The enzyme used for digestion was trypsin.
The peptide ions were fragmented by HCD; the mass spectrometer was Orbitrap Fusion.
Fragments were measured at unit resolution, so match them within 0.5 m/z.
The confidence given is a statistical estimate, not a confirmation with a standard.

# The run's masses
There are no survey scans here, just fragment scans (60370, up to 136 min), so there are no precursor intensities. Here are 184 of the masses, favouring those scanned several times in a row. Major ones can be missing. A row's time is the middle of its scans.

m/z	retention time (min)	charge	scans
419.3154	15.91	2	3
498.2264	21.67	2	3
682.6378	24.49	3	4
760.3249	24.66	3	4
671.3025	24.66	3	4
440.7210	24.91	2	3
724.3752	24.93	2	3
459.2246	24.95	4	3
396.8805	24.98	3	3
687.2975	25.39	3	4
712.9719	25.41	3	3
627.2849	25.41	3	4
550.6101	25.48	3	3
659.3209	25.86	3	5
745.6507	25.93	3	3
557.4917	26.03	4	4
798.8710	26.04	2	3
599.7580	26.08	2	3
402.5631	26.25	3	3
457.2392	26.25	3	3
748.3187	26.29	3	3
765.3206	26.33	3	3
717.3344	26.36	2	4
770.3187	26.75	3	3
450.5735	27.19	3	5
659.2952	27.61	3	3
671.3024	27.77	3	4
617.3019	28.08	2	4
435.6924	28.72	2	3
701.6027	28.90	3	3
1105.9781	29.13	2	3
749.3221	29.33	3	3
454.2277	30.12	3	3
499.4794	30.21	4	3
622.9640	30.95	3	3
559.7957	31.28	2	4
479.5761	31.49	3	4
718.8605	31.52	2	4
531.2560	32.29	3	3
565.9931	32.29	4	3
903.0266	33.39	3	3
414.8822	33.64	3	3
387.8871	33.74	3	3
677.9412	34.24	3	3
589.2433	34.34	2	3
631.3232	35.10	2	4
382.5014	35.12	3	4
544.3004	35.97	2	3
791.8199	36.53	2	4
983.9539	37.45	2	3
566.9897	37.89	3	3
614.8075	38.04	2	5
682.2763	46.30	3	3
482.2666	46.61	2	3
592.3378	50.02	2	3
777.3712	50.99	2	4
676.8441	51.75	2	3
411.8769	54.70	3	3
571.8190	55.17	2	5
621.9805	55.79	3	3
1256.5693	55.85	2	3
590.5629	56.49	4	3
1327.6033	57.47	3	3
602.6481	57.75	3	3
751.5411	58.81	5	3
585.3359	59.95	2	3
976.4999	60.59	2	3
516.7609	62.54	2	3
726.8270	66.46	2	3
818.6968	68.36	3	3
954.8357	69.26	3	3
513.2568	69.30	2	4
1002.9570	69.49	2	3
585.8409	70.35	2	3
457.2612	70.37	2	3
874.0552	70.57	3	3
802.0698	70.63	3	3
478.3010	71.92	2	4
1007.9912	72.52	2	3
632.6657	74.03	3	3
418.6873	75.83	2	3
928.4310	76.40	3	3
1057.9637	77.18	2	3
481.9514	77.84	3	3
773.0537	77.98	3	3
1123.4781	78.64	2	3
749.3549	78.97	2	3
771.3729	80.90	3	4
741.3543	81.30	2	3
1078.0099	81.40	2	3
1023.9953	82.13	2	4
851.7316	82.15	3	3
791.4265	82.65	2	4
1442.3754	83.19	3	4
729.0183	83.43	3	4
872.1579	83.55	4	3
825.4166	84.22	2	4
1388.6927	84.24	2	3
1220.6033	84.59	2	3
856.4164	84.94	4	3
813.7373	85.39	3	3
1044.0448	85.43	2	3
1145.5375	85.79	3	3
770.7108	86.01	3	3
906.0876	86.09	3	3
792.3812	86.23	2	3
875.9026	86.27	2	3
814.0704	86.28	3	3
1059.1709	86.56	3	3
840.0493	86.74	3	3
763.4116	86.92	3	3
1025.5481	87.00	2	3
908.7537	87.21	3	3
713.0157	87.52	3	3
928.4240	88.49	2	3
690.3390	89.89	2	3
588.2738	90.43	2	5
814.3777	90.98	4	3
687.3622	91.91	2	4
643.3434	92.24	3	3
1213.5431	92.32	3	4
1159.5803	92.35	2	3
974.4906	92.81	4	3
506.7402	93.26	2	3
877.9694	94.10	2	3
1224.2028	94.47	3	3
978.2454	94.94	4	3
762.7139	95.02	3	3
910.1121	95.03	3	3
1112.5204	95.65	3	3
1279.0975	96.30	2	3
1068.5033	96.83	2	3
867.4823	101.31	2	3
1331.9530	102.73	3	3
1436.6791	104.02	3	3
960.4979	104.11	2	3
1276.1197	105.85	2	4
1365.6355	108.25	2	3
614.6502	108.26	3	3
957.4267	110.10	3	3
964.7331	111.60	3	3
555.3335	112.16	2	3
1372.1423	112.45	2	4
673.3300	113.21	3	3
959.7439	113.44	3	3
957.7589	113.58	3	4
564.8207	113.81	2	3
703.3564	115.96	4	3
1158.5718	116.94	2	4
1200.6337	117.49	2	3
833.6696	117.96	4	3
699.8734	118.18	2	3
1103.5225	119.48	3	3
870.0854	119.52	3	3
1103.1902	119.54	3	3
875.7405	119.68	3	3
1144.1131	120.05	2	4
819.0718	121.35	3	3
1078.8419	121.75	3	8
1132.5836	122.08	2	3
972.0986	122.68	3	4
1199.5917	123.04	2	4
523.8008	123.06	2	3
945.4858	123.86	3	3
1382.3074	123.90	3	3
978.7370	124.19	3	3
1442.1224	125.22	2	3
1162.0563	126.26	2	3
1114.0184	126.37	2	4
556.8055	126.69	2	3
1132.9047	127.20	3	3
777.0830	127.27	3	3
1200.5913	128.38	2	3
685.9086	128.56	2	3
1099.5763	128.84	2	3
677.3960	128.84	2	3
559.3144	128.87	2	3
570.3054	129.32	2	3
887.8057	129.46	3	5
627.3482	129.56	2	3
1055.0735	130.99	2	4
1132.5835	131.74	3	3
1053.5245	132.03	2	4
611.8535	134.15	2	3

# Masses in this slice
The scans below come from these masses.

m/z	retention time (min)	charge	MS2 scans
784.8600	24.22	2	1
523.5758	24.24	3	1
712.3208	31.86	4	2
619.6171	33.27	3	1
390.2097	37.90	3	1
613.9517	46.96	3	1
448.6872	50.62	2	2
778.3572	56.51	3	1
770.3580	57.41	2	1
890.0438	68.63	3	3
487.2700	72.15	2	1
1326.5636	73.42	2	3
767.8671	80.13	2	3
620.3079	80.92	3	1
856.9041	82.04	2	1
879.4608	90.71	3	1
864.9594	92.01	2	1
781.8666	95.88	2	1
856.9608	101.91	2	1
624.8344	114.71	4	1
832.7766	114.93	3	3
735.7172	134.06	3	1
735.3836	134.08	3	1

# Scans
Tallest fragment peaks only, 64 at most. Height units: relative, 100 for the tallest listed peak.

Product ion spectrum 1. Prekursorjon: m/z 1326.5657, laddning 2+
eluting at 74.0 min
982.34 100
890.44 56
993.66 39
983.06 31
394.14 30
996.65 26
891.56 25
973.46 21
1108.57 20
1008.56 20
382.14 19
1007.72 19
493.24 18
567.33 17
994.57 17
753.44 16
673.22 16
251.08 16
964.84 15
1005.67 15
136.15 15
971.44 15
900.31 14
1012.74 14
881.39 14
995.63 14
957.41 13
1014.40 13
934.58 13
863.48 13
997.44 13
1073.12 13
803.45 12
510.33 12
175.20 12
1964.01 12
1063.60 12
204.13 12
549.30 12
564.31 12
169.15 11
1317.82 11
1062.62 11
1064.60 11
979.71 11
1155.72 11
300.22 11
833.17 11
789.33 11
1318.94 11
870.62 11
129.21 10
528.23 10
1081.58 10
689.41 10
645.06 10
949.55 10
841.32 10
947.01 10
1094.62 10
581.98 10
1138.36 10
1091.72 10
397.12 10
Assignments: 204.13 (y2 +GK), 394.14 (y4 +CS), 493.24 (y5 +V), 689.41 (y7 +PV), 803.45 (y9 +GG), 890.44 (y10 +S), 1062.62 (y12 +GD), 841.32 (y18²⁺), 382.14 (b3 +MFC), 673.22 (b6 +AGY), 982.34 (b20²⁺), 251.08 (a2), 1317.82 (precursor-H2O²⁺), 136.15 (Y immonium), 891.56 (y10 isotope)
Peptide matches:
* MFCAGYLEGGKDSCQGDSGGPVVCSGK (confidence 90%)

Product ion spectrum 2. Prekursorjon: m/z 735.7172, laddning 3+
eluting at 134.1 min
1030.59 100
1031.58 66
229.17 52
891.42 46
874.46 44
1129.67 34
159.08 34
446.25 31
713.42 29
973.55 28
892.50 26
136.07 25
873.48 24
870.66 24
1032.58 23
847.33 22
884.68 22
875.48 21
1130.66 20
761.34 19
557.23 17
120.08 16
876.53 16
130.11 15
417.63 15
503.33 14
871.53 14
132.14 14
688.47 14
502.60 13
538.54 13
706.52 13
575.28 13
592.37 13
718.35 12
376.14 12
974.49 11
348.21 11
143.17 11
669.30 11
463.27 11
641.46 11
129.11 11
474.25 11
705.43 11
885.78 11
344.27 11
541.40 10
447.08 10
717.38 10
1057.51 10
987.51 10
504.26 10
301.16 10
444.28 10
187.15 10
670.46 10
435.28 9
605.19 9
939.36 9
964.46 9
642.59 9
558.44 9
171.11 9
Assignments: 132.14 (y1 +L), 605.19 (y5), 761.34 (y6 +R), 874.46 (y7 +I), 973.55 (y8 +V), 1030.59 (y9 +G), 1129.67 (y10 +V), 344.27 (b3 +QQS), 705.43 (b6 +FTI), 891.42 (b8 +EG), 446.25 (b8²⁺), 538.54 (b10²⁺ +LA), 474.25 (b4-NH3), 575.28 (b5-NH3), 873.48 (b8-H2O), 987.51 (b9-NH3), 713.42 (b14-H2O²⁺), 229.17 (a2), 463.27 (a4), 120.08 (F immonium), 159.08 (W immonium), 875.48 (y7 isotope), 892.50 (b8 isotope), 1031.58 (y9 isotope), 1130.66 (y10 isotope)
Peptide matches:
* QQSFTIEGLAVGVIRN[+0.9840]GDWL with an M+1 precursor (confidence 80%)

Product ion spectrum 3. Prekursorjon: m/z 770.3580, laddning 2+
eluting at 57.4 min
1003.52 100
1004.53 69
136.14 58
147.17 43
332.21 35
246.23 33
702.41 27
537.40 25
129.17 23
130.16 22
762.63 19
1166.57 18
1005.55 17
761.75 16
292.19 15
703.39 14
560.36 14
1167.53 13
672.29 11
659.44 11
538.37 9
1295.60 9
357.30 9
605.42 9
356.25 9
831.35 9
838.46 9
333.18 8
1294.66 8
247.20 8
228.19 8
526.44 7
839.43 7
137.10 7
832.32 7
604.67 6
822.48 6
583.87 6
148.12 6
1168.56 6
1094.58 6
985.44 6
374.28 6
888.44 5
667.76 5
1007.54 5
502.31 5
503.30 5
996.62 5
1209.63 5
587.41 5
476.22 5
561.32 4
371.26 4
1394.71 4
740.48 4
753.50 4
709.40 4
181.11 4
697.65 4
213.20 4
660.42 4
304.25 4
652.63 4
Assignments: 147.17 (y1 +K), 246.23 (y2 +V), 374.28 (y3 +Q), 537.40 (y4 +Y), 709.40 (y6 +GD), 838.46 (y7 +E), 332.21 (b2 +[+27.9949]-FR), 587.41 (b5 +PGT), 702.41 (b6 +D), 831.35 (b7 +E), 888.44 (b8 +G), 1003.52 (b9 +D), 502.31 (b9²⁺), 1166.57 (b10 +Y), 583.87 (b10²⁺), 1294.66 (b11 +Q), 129.17 (y1-H2O), 228.19 (y2-H2O), 356.25 (y3-H2O), 357.30 (y3-NH3), 1094.58 (y10-NH3), 985.44 (b9-H2O), 304.25 (a2), 761.75 (precursor-H2O²⁺), 136.14 (Y immonium), 538.37 (y4 isotope), 703.39 (b6 isotope), 1004.53 (b9 isotope), 1167.53 (b10 isotope)
Peptide matches:
* [+27.9949]-FRPGTDEGDYQVK (confidence 75%)

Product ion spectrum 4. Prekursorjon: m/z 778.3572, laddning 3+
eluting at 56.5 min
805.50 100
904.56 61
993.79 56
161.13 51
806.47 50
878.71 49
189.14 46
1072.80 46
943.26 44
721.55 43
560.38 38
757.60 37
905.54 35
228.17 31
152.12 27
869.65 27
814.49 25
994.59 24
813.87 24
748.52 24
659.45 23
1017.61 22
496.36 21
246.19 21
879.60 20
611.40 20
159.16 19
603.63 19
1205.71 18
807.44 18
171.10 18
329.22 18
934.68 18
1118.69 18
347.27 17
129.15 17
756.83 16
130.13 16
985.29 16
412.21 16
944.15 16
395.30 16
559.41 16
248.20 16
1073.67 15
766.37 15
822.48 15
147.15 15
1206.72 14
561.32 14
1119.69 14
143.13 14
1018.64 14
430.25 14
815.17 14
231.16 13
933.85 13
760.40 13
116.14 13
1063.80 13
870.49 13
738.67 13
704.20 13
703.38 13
Assignments: no assignments
Peptide matches: no reliable match

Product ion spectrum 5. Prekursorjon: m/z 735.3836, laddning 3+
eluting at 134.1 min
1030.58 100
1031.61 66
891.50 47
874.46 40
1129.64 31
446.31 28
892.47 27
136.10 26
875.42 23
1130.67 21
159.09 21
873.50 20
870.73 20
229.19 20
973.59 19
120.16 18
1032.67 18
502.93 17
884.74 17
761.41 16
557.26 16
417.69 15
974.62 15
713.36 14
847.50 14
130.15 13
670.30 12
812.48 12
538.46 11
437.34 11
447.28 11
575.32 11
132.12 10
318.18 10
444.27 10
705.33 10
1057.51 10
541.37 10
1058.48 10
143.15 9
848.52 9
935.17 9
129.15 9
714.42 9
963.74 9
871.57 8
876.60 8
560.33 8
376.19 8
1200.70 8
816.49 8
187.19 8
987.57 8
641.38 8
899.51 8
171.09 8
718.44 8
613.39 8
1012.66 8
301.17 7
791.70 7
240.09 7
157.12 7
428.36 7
Assignments: 132.12 (y1 +L), 318.18 (y2 +W), 761.41 (y6), 874.46 (y7 +I), 973.59 (y8 +V), 1030.58 (y9 +G), 1129.64 (y10 +V), 1200.70 (y11 +A), 705.33 (b6), 891.50 (b8 +EG), 538.46 (b10²⁺ +LA), 301.17 (y2-NH3), 1012.66 (y9-H2O), 240.09 (b2-NH3), 575.32 (b5-NH3), 816.49 (b7-H2O), 873.50 (b8-H2O), 987.57 (b9-NH3), 791.70 (b15-H2O²⁺), 935.17 (b18-H2O²⁺), 229.19 (a2), 120.16 (F immonium), 159.09 (W immonium), 875.42 (y7 isotope), 892.47 (b8 isotope), 1031.61 (y9 isotope), 1130.67 (y10 isotope)
Peptide matches:
* QQSFTIEGLAVGVIRN[+0.9840]GDWL (confidence 90%)

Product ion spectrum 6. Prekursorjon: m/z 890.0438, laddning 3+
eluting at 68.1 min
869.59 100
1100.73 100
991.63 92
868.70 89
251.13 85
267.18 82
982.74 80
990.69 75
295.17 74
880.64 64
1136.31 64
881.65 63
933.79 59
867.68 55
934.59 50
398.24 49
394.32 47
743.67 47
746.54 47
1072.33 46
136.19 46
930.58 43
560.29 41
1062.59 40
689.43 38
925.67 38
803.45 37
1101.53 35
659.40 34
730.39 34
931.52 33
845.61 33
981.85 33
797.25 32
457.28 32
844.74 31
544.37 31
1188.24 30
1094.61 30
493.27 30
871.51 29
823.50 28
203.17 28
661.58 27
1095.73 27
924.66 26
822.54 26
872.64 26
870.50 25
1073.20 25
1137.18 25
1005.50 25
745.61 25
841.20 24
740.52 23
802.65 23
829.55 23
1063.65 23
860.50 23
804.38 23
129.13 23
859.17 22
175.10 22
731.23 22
Compared with scan 1, the neutral mass is about 15.99 Da heavier. The peaks in common include scan 1's y4, y5, y7, y9 and y12. Shifted by that mass: scan 1's b3 to 398.24.
Assignments: 394.32 (y4), 493.27 (y5 +V), 689.43 (y7 +PV), 746.54 (y8 +G), 803.45 (y9 +G), 1005.50 (y11 +DS), 1062.59 (y12 +G), 869.59 (y19²⁺), 1072.33 (y22²⁺ +YLE), 1100.73 (y23²⁺ +G), 1136.31 (y24²⁺ +A), 295.17 (b2 +M[+15.9949]F), 398.24 (b3 +C), 129.13 (y1-H2O), 860.50 (y19-H2O²⁺), 823.50 (b16-H2O²⁺), 924.66 (b18-H2O²⁺), 267.18 (a2), 841.20 (y18²⁺ or y26³⁺), 933.79 (b18²⁺ or y20²⁺), 990.69 (y21²⁺ or b20²⁺), 136.19 (Y immonium), 804.38 (y9 isotope), 1063.65 (y12 isotope)
Peptide matches:
* M[+15.9949]FCAGYLEGGKDSCQGDSGGPVVCSGK (confidence 90%)

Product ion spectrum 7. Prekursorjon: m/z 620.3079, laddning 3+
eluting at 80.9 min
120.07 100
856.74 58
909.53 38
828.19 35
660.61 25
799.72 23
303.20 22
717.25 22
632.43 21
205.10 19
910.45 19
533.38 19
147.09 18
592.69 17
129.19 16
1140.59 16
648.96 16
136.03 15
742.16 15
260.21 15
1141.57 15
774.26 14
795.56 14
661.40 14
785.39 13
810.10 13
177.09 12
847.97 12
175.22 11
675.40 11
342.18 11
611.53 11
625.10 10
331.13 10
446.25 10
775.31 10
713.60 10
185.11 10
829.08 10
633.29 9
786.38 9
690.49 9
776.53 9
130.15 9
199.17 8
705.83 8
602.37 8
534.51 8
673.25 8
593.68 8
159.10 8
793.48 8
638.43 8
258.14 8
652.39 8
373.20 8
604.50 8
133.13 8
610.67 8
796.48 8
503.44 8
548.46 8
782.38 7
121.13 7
Assignments: 147.09 (y1 +K), 260.21 (y2 +L), 675.40 (y6), 648.96 (y12²⁺), 713.60 (y13²⁺ +E), 742.16 (y14²⁺ +G), 799.72 (y15²⁺ +N[+0.9840]), 828.19 (y16²⁺ +G), 205.10 (b2 +FG), 129.19 (y1-H2O), 373.20 (y3-H2O), 177.09 (a2), 592.69 (b12²⁺ or y11²⁺), 856.74 (y17²⁺ or b17²⁺), 120.07 (F immonium)
Peptide matches:
* FGGN[+0.9840]GELSGHNLGNLMLK (confidence 85%)
* FGGNGELSGHN[+0.9840]LGNLMLK (confidence 5%)
Too few site-determining ions to place the modification firmly.

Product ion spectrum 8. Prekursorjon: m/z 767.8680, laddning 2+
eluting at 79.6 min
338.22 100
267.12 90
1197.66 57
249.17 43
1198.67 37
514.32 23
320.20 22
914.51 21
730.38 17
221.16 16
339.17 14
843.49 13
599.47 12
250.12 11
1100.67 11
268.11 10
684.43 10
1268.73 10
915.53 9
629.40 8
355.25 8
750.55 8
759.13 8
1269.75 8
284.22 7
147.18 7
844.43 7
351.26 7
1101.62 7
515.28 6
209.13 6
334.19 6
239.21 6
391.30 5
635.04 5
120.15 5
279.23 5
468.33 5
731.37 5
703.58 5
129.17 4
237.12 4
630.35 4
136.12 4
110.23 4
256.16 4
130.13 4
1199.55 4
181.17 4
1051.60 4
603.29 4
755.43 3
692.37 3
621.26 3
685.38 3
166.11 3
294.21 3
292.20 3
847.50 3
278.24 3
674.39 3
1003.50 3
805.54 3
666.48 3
Assignments: 147.18 (y1 +K), 294.21 (y2 +F), 351.26 (y3 +G), 514.32 (y4 +Y), 629.40 (y5 +D), 730.38 (y6 +T), 843.49 (y7 +L), 914.51 (y8 +A), 1100.67 (y9 +W), 1197.66 (y10 +P), 599.47 (y10²⁺), 1268.73 (y11 +A), 635.04 (y11²⁺), 703.58 (y12²⁺ +H), 267.12 (b2 +EH), 338.22 (b3 +A), 621.26 (b5 +PW), 692.37 (b6 +A), 805.54 (b7 +L), 129.17 (y1-H2O), 334.19 (y3-NH3), 249.17 (b2-H2O), 320.20 (b3-H2O), 603.29 (b5-H2O), 674.39 (b6-H2O), 1003.50 (b9-H2O), 239.21 (a2), 110.23 (H immonium), 120.15 (F immonium), 136.12 (Y immonium), 515.28 (y4 isotope), 630.35 (y5 isotope), 731.37 (y6 isotope), 844.43 (y7 isotope), 915.53 (y8 isotope), 1101.62 (y9 isotope), 1198.67 (y10 isotope), 1269.75 (y11 isotope)
Peptide matches:
* EHAPWALTDYGFK (confidence 99%)

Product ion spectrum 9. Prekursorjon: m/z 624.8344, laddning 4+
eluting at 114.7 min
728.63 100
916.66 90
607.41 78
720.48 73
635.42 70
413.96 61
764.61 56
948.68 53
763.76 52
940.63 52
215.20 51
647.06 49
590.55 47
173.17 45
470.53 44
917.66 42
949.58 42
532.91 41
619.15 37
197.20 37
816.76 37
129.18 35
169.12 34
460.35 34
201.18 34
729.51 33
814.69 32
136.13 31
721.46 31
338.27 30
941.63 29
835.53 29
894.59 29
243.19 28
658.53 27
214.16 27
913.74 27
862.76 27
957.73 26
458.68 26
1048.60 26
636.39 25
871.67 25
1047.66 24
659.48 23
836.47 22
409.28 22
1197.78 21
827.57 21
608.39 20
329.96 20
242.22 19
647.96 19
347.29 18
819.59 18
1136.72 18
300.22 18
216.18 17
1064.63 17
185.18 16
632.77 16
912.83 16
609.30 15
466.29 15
Assignments: 635.42 (y5), 894.59 (y7 +MK), 1064.63 (y9 +GL), 532.91 (y9²⁺), 590.55 (y10²⁺ +D), 647.06 (y11²⁺ +L), 728.63 (y12²⁺ +Y), 814.69 (y14²⁺ +TA), 871.67 (y15²⁺ +N), 957.73 (y17²⁺ +AT), 243.19 (b2 +EL), 1047.66 (y9-NH3), 409.28 (b4-H2O), 466.29 (b5-H2O), 215.20 (a2), 136.13 (Y immonium)
Peptide matches:
* ELLAGVATNTAYLDGLMKPYLSR (confidence 99%)

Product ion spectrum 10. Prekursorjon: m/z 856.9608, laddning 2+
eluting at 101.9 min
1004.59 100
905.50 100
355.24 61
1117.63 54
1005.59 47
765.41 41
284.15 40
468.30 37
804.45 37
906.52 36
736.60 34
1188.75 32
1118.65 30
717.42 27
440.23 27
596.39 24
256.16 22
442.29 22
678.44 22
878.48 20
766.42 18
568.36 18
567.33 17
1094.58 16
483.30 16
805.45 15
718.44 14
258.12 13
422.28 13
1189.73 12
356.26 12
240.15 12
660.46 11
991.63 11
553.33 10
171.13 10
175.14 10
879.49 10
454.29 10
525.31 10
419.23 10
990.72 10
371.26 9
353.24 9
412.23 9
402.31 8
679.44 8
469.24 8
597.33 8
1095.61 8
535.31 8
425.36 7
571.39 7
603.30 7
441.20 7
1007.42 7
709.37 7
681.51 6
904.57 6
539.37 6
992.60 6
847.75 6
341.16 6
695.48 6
Assignments: 175.14 (y1 +R), 442.29 (y4 +PVA), 660.46 (y6 +SM), 717.42 (y7 +G), 804.45 (y8 +S), 905.50 (y9 +T), 1004.59 (y10 +V), 1117.63 (y11 +I), 1188.75 (y12 +A), 736.60 (y14²⁺ +PW), 525.31 (b5), 596.39 (b6 +A), 709.37 (b7 +I), 425.36 (y4-NH3), 568.36 (a6), 681.51 (a7), 597.33 (b6 isotope), 718.44 (y7 isotope), 805.45 (y8 isotope), 906.52 (y9 isotope), 1005.59 (y10 isotope), 1118.65 (y11 isotope), 1189.73 (y12 isotope)
Peptide matches:
* AGIPWAIVTSGSMPVAR (confidence 99%)

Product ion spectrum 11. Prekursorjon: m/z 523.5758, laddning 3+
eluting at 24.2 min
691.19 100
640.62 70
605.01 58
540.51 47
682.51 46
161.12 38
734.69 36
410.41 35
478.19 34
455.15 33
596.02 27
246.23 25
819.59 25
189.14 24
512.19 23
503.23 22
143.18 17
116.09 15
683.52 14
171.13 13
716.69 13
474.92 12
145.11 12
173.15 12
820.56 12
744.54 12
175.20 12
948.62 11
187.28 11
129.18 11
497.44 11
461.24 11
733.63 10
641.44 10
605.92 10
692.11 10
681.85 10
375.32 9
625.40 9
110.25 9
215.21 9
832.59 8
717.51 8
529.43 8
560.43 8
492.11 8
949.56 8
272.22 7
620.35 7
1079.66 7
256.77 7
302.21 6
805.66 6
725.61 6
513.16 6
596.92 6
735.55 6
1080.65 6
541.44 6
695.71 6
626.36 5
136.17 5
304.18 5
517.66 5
Assignments: 175.20 (y1 +R), 246.23 (y2 +A), 375.32 (y3 +E), 512.19 (y4 +H), 256.77 (y4²⁺), 625.40 (y5 +L), 682.51 (y6 +G), 819.59 (y7 +H), 410.41 (y7²⁺), 948.62 (y8 +E), 474.92 (y8²⁺), 1079.66 (y9 +M), 540.51 (y9²⁺), 605.01 (y10²⁺ +E), 640.62 (y11²⁺ +A), 691.19 (y12²⁺ +T), 461.24 (y12³⁺), 734.69 (y13²⁺ +S), 189.14 (b2 +TS), 529.43 (b10²⁺), 596.02 (y10-H2O²⁺), 725.61 (y13-H2O²⁺), 171.13 (b2-H2O), 272.22 (b3-H2O), 161.12 (a2), 517.66 (precursor-H2O³⁺), 110.25 (H immonium), 513.16 (y4 isotope), 683.52 (y6 isotope), 820.56 (y7 isotope), 949.56 (y8 isotope), 1080.65 (y9 isotope)
Peptide matches:
* TSTAEMEHGLHEAR (confidence 99%)

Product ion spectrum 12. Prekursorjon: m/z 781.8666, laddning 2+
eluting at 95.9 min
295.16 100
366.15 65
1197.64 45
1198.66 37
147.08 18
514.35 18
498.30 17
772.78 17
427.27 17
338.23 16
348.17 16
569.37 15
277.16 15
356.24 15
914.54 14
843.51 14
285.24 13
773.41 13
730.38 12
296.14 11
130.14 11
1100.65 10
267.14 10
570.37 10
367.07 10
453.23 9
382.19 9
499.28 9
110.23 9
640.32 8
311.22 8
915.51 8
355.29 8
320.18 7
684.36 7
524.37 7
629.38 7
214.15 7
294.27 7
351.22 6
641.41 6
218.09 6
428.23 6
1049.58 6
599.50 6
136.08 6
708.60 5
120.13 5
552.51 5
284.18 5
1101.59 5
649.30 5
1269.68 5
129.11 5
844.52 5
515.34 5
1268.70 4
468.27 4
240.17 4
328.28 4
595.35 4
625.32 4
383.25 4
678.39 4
Against scan 8, this peptide measures about 28.00 Da heavier. Recurring here: scan 8's y5, y6, y7, y8, y9, y10, y10²⁺ and y11. Shifted by that mass: that scan's b2 to 295.16, b3 to 366.15, b5 to 649.30.
Assignments: 147.08 (y1 +K), 294.27 (y2 +F), 351.22 (y3 +G), 514.35 (y4 +Y), 629.38 (y5 +D), 730.38 (y6 +T), 843.51 (y7 +L), 914.54 (y8 +A), 1100.65 (y9 +W), 1197.64 (y10 +P), 599.50 (y10²⁺), 1268.70 (y11 +A), 295.16 (b2 +[+27.9949]-EH), 366.15 (b3 +A), 649.30 (b5 +PW), 1049.58 (b9), 1269.68 (b11 +YG), 129.11 (y1-H2O), 348.17 (b3-H2O), 267.14 (a2), 338.23 (a3), 130.14 (a1 or y1-NH3), 277.16 (b2-H2O or y2-NH3), 772.78 (precursor-H2O²⁺), 110.23 (H immonium), 120.13 (F immonium), 136.08 (Y immonium), 367.07 (b3 isotope), 515.34 (y4 isotope), 844.52 (y7 isotope), 915.51 (y8 isotope), 1101.59 (y9 isotope), 1198.66 (y10 isotope)
Peptide matches:
* [+27.9949]-EHAPWALTDYGFK (confidence 80%)

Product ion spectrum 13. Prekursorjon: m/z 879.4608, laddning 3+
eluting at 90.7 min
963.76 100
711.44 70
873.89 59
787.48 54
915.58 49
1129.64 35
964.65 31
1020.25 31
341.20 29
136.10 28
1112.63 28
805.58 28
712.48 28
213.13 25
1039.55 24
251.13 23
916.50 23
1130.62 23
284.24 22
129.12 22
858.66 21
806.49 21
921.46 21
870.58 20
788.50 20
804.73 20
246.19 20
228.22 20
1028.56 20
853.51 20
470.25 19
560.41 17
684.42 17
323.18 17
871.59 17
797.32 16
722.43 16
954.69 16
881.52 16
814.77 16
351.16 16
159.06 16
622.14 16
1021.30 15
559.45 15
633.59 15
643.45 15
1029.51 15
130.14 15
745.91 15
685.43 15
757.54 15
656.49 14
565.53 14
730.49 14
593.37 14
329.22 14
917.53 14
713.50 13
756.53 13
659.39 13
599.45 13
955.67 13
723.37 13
Assignments: 246.19 (y2 +AR), 593.37 (y5 +AFE), 730.49 (y6 +H), 787.48 (y7 +G), 915.58 (y8 +Q), 1028.56 (y9 +L), 1129.64 (y10 +T), 565.53 (y10²⁺), 858.66 (y15²⁺), 963.76 (y17²⁺ +PL), 1020.25 (y18²⁺ +I), 213.13 (b2 +[+27.9949]-IA), 284.24 (b3 +A), 341.20 (b4 +G), 470.25 (b5 +E), 711.44 (b7 +KI), 633.59 (b12²⁺), 228.22 (y2-H2O), 1112.63 (y10-NH3), 323.18 (b4-H2O), 873.89 (precursor-H2O³⁺), 712.48 (b7 isotope), 788.50 (y7 isotope), 916.50 (y8 isotope), 1029.51 (y9 isotope), 1130.62 (y10 isotope)
Peptide matches:
* [+27.9949]-IAAGEKIPLSQEEITLQGHAFEAR (confidence 85%)

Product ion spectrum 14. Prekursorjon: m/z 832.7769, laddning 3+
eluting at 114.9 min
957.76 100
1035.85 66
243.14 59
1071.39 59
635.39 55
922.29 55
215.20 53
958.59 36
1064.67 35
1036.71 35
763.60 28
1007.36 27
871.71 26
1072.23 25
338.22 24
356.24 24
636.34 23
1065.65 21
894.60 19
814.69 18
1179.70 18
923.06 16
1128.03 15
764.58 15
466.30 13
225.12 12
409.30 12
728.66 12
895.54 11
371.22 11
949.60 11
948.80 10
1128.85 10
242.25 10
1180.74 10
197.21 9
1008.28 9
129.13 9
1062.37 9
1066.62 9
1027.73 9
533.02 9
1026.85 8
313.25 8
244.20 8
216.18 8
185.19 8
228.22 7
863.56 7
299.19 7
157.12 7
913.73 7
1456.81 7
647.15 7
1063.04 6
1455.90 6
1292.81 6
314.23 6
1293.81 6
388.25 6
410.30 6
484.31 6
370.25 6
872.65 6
The same neutral mass as scan 9, at another charge and at about the same time. Shared peaks include scan 9's y7, y9, y9²⁺, y11²⁺, y12²⁺, y14²⁺, y15²⁺ and y17²⁺.
Assignments: 635.39 (y5), 763.60 (y6 +K), 894.60 (y7 +M), 1064.67 (y9 +GL), 533.02 (y9²⁺), 1179.70 (y10 +D), 1292.81 (y11 +L), 647.15 (y11²⁺), 1455.90 (y12 +Y), 728.66 (y12²⁺), 814.69 (y14²⁺ +TA), 871.71 (y15²⁺ +N), 922.29 (y16²⁺ +T), 957.76 (y17²⁺ +A), 1007.36 (y18²⁺ +V), 1035.85 (y19²⁺ +G), 1071.39 (y20²⁺ +A), 1128.03 (y21²⁺ +L), 243.14 (b2 +EL), 356.24 (b3 +L), 484.31 (b5 +AG), 157.12 (y1-H2O), 225.12 (b2-H2O), 338.22 (b3-H2O), 409.30 (b4-H2O), 466.30 (b5-H2O), 215.20 (a2), 636.34 (y5 isotope), 764.58 (y6 isotope), 895.54 (y7 isotope), 1065.65 (y9 isotope), 1180.74 (y10 isotope), 1293.81 (y11 isotope), 1456.81 (y12 isotope)
Peptide matches:
* ELLAGVATNTAYLDGLMKPYLSR (confidence 99%)

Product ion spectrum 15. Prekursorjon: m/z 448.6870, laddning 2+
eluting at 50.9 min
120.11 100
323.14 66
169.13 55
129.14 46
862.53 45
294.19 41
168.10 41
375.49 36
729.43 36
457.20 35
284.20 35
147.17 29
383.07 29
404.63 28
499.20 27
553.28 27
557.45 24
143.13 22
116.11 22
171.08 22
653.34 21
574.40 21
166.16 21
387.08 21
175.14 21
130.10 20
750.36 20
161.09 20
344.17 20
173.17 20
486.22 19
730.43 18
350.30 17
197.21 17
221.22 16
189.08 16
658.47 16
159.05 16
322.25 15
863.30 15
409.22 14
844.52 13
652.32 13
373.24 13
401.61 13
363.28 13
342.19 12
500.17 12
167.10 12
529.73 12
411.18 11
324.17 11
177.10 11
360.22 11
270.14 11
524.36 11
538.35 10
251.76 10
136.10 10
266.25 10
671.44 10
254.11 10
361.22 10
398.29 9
Assignments: 147.17 (y1 +K), 294.19 (y2 +M[+15.9949]), 409.22 (y3 +D), 524.36 (y4 +D), 652.32 (y5 +K), 373.24 (b3 +DEK), 750.36 (b6 +DDM[+15.9949]), 129.14 (y1-H2O)
Peptide matches:
* DEKDDM[+15.9949]K (confidence 90%)

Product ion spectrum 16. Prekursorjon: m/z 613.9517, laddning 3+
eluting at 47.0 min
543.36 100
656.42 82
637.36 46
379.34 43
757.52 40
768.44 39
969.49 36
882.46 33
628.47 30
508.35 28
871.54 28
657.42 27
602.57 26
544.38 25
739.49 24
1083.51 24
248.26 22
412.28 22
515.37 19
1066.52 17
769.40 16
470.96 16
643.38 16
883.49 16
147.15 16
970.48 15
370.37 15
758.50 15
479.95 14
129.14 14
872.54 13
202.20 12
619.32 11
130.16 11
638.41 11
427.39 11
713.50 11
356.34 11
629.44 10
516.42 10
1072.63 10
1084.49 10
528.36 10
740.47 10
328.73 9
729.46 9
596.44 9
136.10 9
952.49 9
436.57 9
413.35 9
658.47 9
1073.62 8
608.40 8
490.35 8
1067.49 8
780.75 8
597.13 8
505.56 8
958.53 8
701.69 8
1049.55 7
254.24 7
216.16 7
Assignments: 147.15 (y1 +K), 248.26 (y2 +T), 379.34 (y3 +M), 508.35 (y4 +E), 637.36 (y5 +E), 768.44 (y6 +M), 882.46 (y7 +N), 969.49 (y8 +S), 1083.51 (y9 +N), 254.24 (b2 +RP), 412.28 (b4 +TG), 543.36 (b5 +M), 656.42 (b6 +L), 328.73 (b6²⁺), 757.52 (b7 +T), 871.54 (b8 +N), 436.57 (b8²⁺), 958.53 (b9 +S), 479.95 (b9²⁺), 1072.63 (b10 +N), 602.57 (b11²⁺ +M), 490.35 (y4-H2O), 619.32 (y5-H2O), 952.49 (y8-NH3), 1066.52 (y9-NH3), 739.49 (b7-H2O), 427.39 (b8-H2O²⁺), 470.96 (b9-H2O²⁺), 515.37 (a5), 628.47 (a6), 729.46 (a7), 129.14 (y1-H2O or a1), 544.38 (b5 isotope), 657.42 (b6 isotope), 758.50 (b7 isotope), 769.40 (y6 isotope), 872.54 (b8 isotope), 883.49 (y7 isotope), 970.48 (y8 isotope), 1067.49 (y9-NH3 isotope), 1073.62 (b10 isotope), 1084.49 (y9 isotope)
Peptide matches:
* RPTGMLTNSNMEEMTK (confidence 99%)

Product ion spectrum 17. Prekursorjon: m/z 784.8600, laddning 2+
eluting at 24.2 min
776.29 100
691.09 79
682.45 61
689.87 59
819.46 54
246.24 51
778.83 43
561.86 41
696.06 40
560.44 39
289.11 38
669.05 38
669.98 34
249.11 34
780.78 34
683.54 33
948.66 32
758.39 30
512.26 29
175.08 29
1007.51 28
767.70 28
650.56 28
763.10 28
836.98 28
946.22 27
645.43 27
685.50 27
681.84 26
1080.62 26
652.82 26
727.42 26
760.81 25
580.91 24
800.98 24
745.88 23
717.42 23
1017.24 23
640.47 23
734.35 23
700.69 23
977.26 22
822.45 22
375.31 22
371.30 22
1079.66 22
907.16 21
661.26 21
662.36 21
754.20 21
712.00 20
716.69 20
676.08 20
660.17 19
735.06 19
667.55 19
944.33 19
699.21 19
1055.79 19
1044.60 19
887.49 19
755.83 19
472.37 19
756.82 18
Same neutral mass as scan 11, at another charge and at about the same time. Recurring here: that scan's y4, y6, y7, y8, y9, y11²⁺, y12²⁺ and y13²⁺.
Assignments: 175.08 (y1 +R), 246.24 (y2 +A), 375.31 (y3 +E), 512.26 (y4 +H), 682.45 (y6 +GL), 819.46 (y7 +H), 948.66 (y8 +E), 1079.66 (y9 +M), 640.47 (y11²⁺ +AE), 691.09 (y12²⁺ +T), 734.35 (y13²⁺ +S), 887.49 (b8), 944.33 (b9 +G), 776.29 (precursor-H2O²⁺), 683.54 (y6 isotope)
Peptide matches:
* TSTAEMEHGLHEAR (confidence 99%)

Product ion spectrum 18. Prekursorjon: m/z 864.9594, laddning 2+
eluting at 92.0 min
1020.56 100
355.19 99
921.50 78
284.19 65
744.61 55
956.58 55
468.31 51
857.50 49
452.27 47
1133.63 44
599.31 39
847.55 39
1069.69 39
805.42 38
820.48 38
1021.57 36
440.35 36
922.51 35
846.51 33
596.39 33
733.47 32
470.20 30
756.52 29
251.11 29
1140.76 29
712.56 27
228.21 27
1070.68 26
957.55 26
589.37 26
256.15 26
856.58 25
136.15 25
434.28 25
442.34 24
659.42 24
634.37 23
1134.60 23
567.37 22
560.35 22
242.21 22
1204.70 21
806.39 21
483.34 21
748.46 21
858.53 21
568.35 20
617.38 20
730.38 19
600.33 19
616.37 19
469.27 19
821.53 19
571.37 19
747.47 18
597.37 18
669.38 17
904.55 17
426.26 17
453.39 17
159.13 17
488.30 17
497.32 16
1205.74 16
Relative to scan 10, this peptide measures about 16.00 Da heavier. Recurring here: that scan's b6 and y4. Moved by the same mass: scan 10's y7 to 733.47, y8 to 820.48, y9 to 921.50, y10 to 1020.56, y11 to 1133.63.
Assignments: 442.34 (y4), 589.37 (y5 +M[+15.9949]), 733.47 (y7 +GS), 820.48 (y8 +S), 921.50 (y9 +T), 1020.56 (y10 +V), 1133.63 (y11 +I), 567.37 (y11²⁺), 1204.70 (y12 +A), 744.61 (y14²⁺ +PW), 242.21 (b3 +AGI), 596.39 (b6 +PWA), 1140.76 (b12), 228.21 (y2-H2O), 571.37 (y5-H2O), 659.42 (y6-NH3), 497.32 (a5), 159.13 (W immonium), 821.53 (y8 isotope), 922.51 (y9 isotope), 1021.57 (y10 isotope), 1134.60 (y11 isotope), 1205.74 (y12 isotope)
Peptide matches:
* AGIPWAIVTSGSM[+15.9949]PVAR (confidence 99%)

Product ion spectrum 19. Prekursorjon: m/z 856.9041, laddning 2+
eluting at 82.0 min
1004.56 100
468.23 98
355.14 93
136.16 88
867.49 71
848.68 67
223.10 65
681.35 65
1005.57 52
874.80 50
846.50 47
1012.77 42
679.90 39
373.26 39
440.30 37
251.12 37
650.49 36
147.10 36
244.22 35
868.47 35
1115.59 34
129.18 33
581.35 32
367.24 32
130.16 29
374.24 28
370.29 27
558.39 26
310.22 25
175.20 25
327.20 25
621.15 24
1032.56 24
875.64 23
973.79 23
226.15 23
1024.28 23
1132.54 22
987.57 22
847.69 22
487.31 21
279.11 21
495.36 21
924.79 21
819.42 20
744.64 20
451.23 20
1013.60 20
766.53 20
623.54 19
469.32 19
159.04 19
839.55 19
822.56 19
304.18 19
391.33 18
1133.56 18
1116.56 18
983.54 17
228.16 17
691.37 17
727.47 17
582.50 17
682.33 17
Assignments: 147.10 (y1 +K), 310.22 (y2 +Y), 367.24 (y3 +G), 495.36 (y4 +Q), 681.35 (y6 +GE), 867.49 (y7 +W), 1004.56 (y8 +H), 1132.54 (y9 +Q), 623.54 (y10²⁺ +L), 679.90 (y11²⁺ +L), 744.64 (y12²⁺ +E), 226.15 (b2 +[-17.0265]-QN), 355.14 (b3 +E), 468.23 (b4 +L), 581.35 (b5 +L), 846.50 (b7 +QH), 1032.56 (b8 +W), 129.18 (y1-H2O), 451.23 (b4-NH3), 691.37 (b6-H2O), 327.20 (a3), 440.30 (a4), 136.16 (Y immonium), 159.04 (W immonium), 469.32 (b4 isotope), 682.33 (y6 isotope), 847.69 (b7 isotope), 868.47 (y7 isotope), 1005.57 (y8 isotope), 1133.56 (y9 isotope)
Peptide matches:
* [-17.0265]-QNELLQHWGEQGYK (confidence 99%)

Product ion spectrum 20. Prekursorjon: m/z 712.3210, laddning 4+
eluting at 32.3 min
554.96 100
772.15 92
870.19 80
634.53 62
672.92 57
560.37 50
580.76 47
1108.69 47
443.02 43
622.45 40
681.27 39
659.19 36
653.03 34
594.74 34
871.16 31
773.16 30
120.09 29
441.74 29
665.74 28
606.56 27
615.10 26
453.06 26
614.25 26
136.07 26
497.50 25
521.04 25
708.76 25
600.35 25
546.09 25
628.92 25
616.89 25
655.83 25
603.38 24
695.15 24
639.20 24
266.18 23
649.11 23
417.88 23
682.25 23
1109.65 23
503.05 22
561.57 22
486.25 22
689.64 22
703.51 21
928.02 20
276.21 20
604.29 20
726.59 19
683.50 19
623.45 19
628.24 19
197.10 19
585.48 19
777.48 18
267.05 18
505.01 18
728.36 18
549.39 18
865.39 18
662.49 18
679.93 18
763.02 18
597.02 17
Assignments: 486.25 (y4), 614.25 (y5 +Q), 777.48 (y6 +Y), 505.01 (y9²⁺ +SSG), 634.53 (y12²⁺ +GSD), 772.15 (y14²⁺ +FQ), 870.19 (y16²⁺ +PV), 266.18 (b2 +KH), 622.45 (b5 +QEV), 865.39 (b7 +QD), 497.50 (b8²⁺ +Q), 1108.69 (b9 +D), 554.96 (b9²⁺), 603.38 (b10²⁺ +P), 653.03 (b11²⁺ +V), 726.59 (b12²⁺ +F), 120.09 (F immonium), 136.07 (Y immonium), 623.45 (b5 isotope), 1109.65 (b9 isotope)
Peptide matches:
* KHQEVQDQDPVFQGSDSSGYQSDHK (confidence 99%)

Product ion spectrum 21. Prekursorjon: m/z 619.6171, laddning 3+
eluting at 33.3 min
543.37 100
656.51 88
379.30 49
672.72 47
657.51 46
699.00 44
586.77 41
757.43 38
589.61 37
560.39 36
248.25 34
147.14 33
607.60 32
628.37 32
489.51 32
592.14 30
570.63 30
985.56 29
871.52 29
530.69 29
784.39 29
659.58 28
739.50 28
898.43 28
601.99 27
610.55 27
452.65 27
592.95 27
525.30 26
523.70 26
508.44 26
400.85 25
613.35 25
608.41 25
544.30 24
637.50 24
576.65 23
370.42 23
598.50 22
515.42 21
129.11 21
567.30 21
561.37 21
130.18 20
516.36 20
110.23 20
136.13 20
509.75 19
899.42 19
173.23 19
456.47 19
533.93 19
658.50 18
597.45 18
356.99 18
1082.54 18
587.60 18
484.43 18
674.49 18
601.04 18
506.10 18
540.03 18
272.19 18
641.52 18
Assignments: 147.14 (y1 +K), 248.25 (y2 +T), 379.30 (y3 +M), 508.44 (y4 +E), 637.50 (y5 +E), 784.39 (y6 +M[+15.9949]), 898.43 (y7 +N), 985.56 (y8 +S), 601.04 (y10²⁺ +TN), 543.37 (b5), 272.19 (b5²⁺), 656.51 (b6 +L), 757.43 (b7 +T), 871.52 (b8 +N), 610.55 (b11²⁺ +SNM[+15.9949]), 484.43 (y8-H2O²⁺), 525.30 (b5-H2O), 129.11 (a1 or y1-H2O), 739.50 (b13²⁺ or b7-H2O), 613.35 (precursor-H2O³⁺), 544.30 (b5 isotope), 899.42 (y7 isotope)
Peptide matches:
* RPTGMLTNSNM[+15.9949]EEMTK with an M+1 precursor (confidence 95%)

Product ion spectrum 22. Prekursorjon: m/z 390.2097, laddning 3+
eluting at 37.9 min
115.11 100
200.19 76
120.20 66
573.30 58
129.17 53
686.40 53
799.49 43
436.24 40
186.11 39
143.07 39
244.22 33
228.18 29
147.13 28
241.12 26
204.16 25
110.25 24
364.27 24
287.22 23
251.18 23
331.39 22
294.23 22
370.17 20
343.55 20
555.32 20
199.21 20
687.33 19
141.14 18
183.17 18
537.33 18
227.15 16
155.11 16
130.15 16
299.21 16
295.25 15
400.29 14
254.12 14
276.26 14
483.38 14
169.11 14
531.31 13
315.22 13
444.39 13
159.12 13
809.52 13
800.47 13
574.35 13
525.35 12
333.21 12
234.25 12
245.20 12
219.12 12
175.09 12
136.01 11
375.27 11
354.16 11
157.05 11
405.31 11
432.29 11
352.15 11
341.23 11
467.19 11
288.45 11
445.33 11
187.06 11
Assignments: 147.13 (y1 +K), 204.16 (y2 +G), 333.21 (y3 +E), 436.24 (y4 +C), 573.30 (y5 +H), 287.22 (y5²⁺), 686.40 (y6 +L), 799.49 (y7 +I), 400.29 (y7²⁺), 143.07 (b2 +AA), 370.17 (b4 +NI), 129.17 (y1-H2O), 186.11 (y2-H2O), 315.22 (y3-H2O), 115.11 (a2), 483.38 (b5 or b9²⁺), 110.25 (H immonium), 574.35 (y5 isotope), 687.33 (y6 isotope), 800.47 (y7 isotope)
Peptide matches:
* AANIILHCEGK (confidence 90%)

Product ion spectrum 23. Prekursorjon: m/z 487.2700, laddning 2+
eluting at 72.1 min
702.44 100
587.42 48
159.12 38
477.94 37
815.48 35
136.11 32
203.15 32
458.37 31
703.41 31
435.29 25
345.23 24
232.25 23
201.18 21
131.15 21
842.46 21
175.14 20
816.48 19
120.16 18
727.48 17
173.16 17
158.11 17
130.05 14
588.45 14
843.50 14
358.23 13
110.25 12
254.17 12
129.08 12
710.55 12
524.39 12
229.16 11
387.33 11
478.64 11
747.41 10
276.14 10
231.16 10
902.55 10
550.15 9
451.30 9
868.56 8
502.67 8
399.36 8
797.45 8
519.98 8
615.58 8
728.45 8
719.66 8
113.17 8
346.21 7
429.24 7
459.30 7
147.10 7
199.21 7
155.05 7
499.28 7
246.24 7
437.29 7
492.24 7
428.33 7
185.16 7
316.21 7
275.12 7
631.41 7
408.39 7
Assignments: 175.14 (y1 +R), 232.25 (y2 +G), 345.23 (y3 +I), 458.37 (y4 +L), 587.42 (y5 +E), 702.44 (y6 +D), 815.48 (y7 +L), 408.39 (y7²⁺), 902.55 (y8 +S), 159.12 (b2 +AS), 387.33 (b4 +LD), 158.11 (y1-NH3), 797.45 (y7-H2O), 254.17 (b3-H2O), 499.28 (b5-NH3), 131.15 (a2), 477.94 (precursor-H2O²⁺), 459.30 (y4 isotope), 588.45 (y5 isotope), 703.41 (y6 isotope), 816.48 (y7 isotope)
Peptide matches:
* ASLDELIGR (confidence 99%)

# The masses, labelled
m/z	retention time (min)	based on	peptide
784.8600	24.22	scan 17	TSTAEMEHGLHEAR
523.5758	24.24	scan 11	TSTAEMEHGLHEAR
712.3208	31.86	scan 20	KHQEVQDQDPVFQGSDSSGYQSDHK
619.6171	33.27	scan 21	RPTGMLTNSNM[+15.9949]EEMTK with an M+1 precursor
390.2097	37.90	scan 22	AANIILHCEGK
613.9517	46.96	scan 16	RPTGMLTNSNMEEMTK
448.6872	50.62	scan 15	DEKDDM[+15.9949]K
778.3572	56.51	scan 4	no label
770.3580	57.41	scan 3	[+27.9949]-FRPGTDEGDYQVK (uncertain)
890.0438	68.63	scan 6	M[+15.9949]FCAGYLEGGKDSCQGDSGGPVVCSGK
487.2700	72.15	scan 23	ASLDELIGR
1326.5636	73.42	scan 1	MFCAGYLEGGKDSCQGDSGGPVVCSGK
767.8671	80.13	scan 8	EHAPWALTDYGFK
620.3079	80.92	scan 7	FGGN[+0.9840]GELSGHNLGNLMLK (site uncertain)
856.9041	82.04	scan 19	[-17.0265]-QNELLQHWGEQGYK
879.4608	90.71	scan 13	[+27.9949]-IAAGEKIPLSQEEITLQGHAFEAR
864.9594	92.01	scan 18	AGIPWAIVTSGSM[+15.9949]PVAR
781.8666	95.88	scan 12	[+27.9949]-EHAPWALTDYGFK (uncertain)
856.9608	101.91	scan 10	AGIPWAIVTSGSMPVAR
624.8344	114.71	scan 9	ELLAGVATNTAYLDGLMKPYLSR
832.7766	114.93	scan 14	ELLAGVATNTAYLDGLMKPYLSR
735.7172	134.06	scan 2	QQSFTIEGLAVGVIRN[+0.9840]GDWL with an M+1 precursor (uncertain)
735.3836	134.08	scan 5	QQSFTIEGLAVGVIRN[+0.9840]GDWL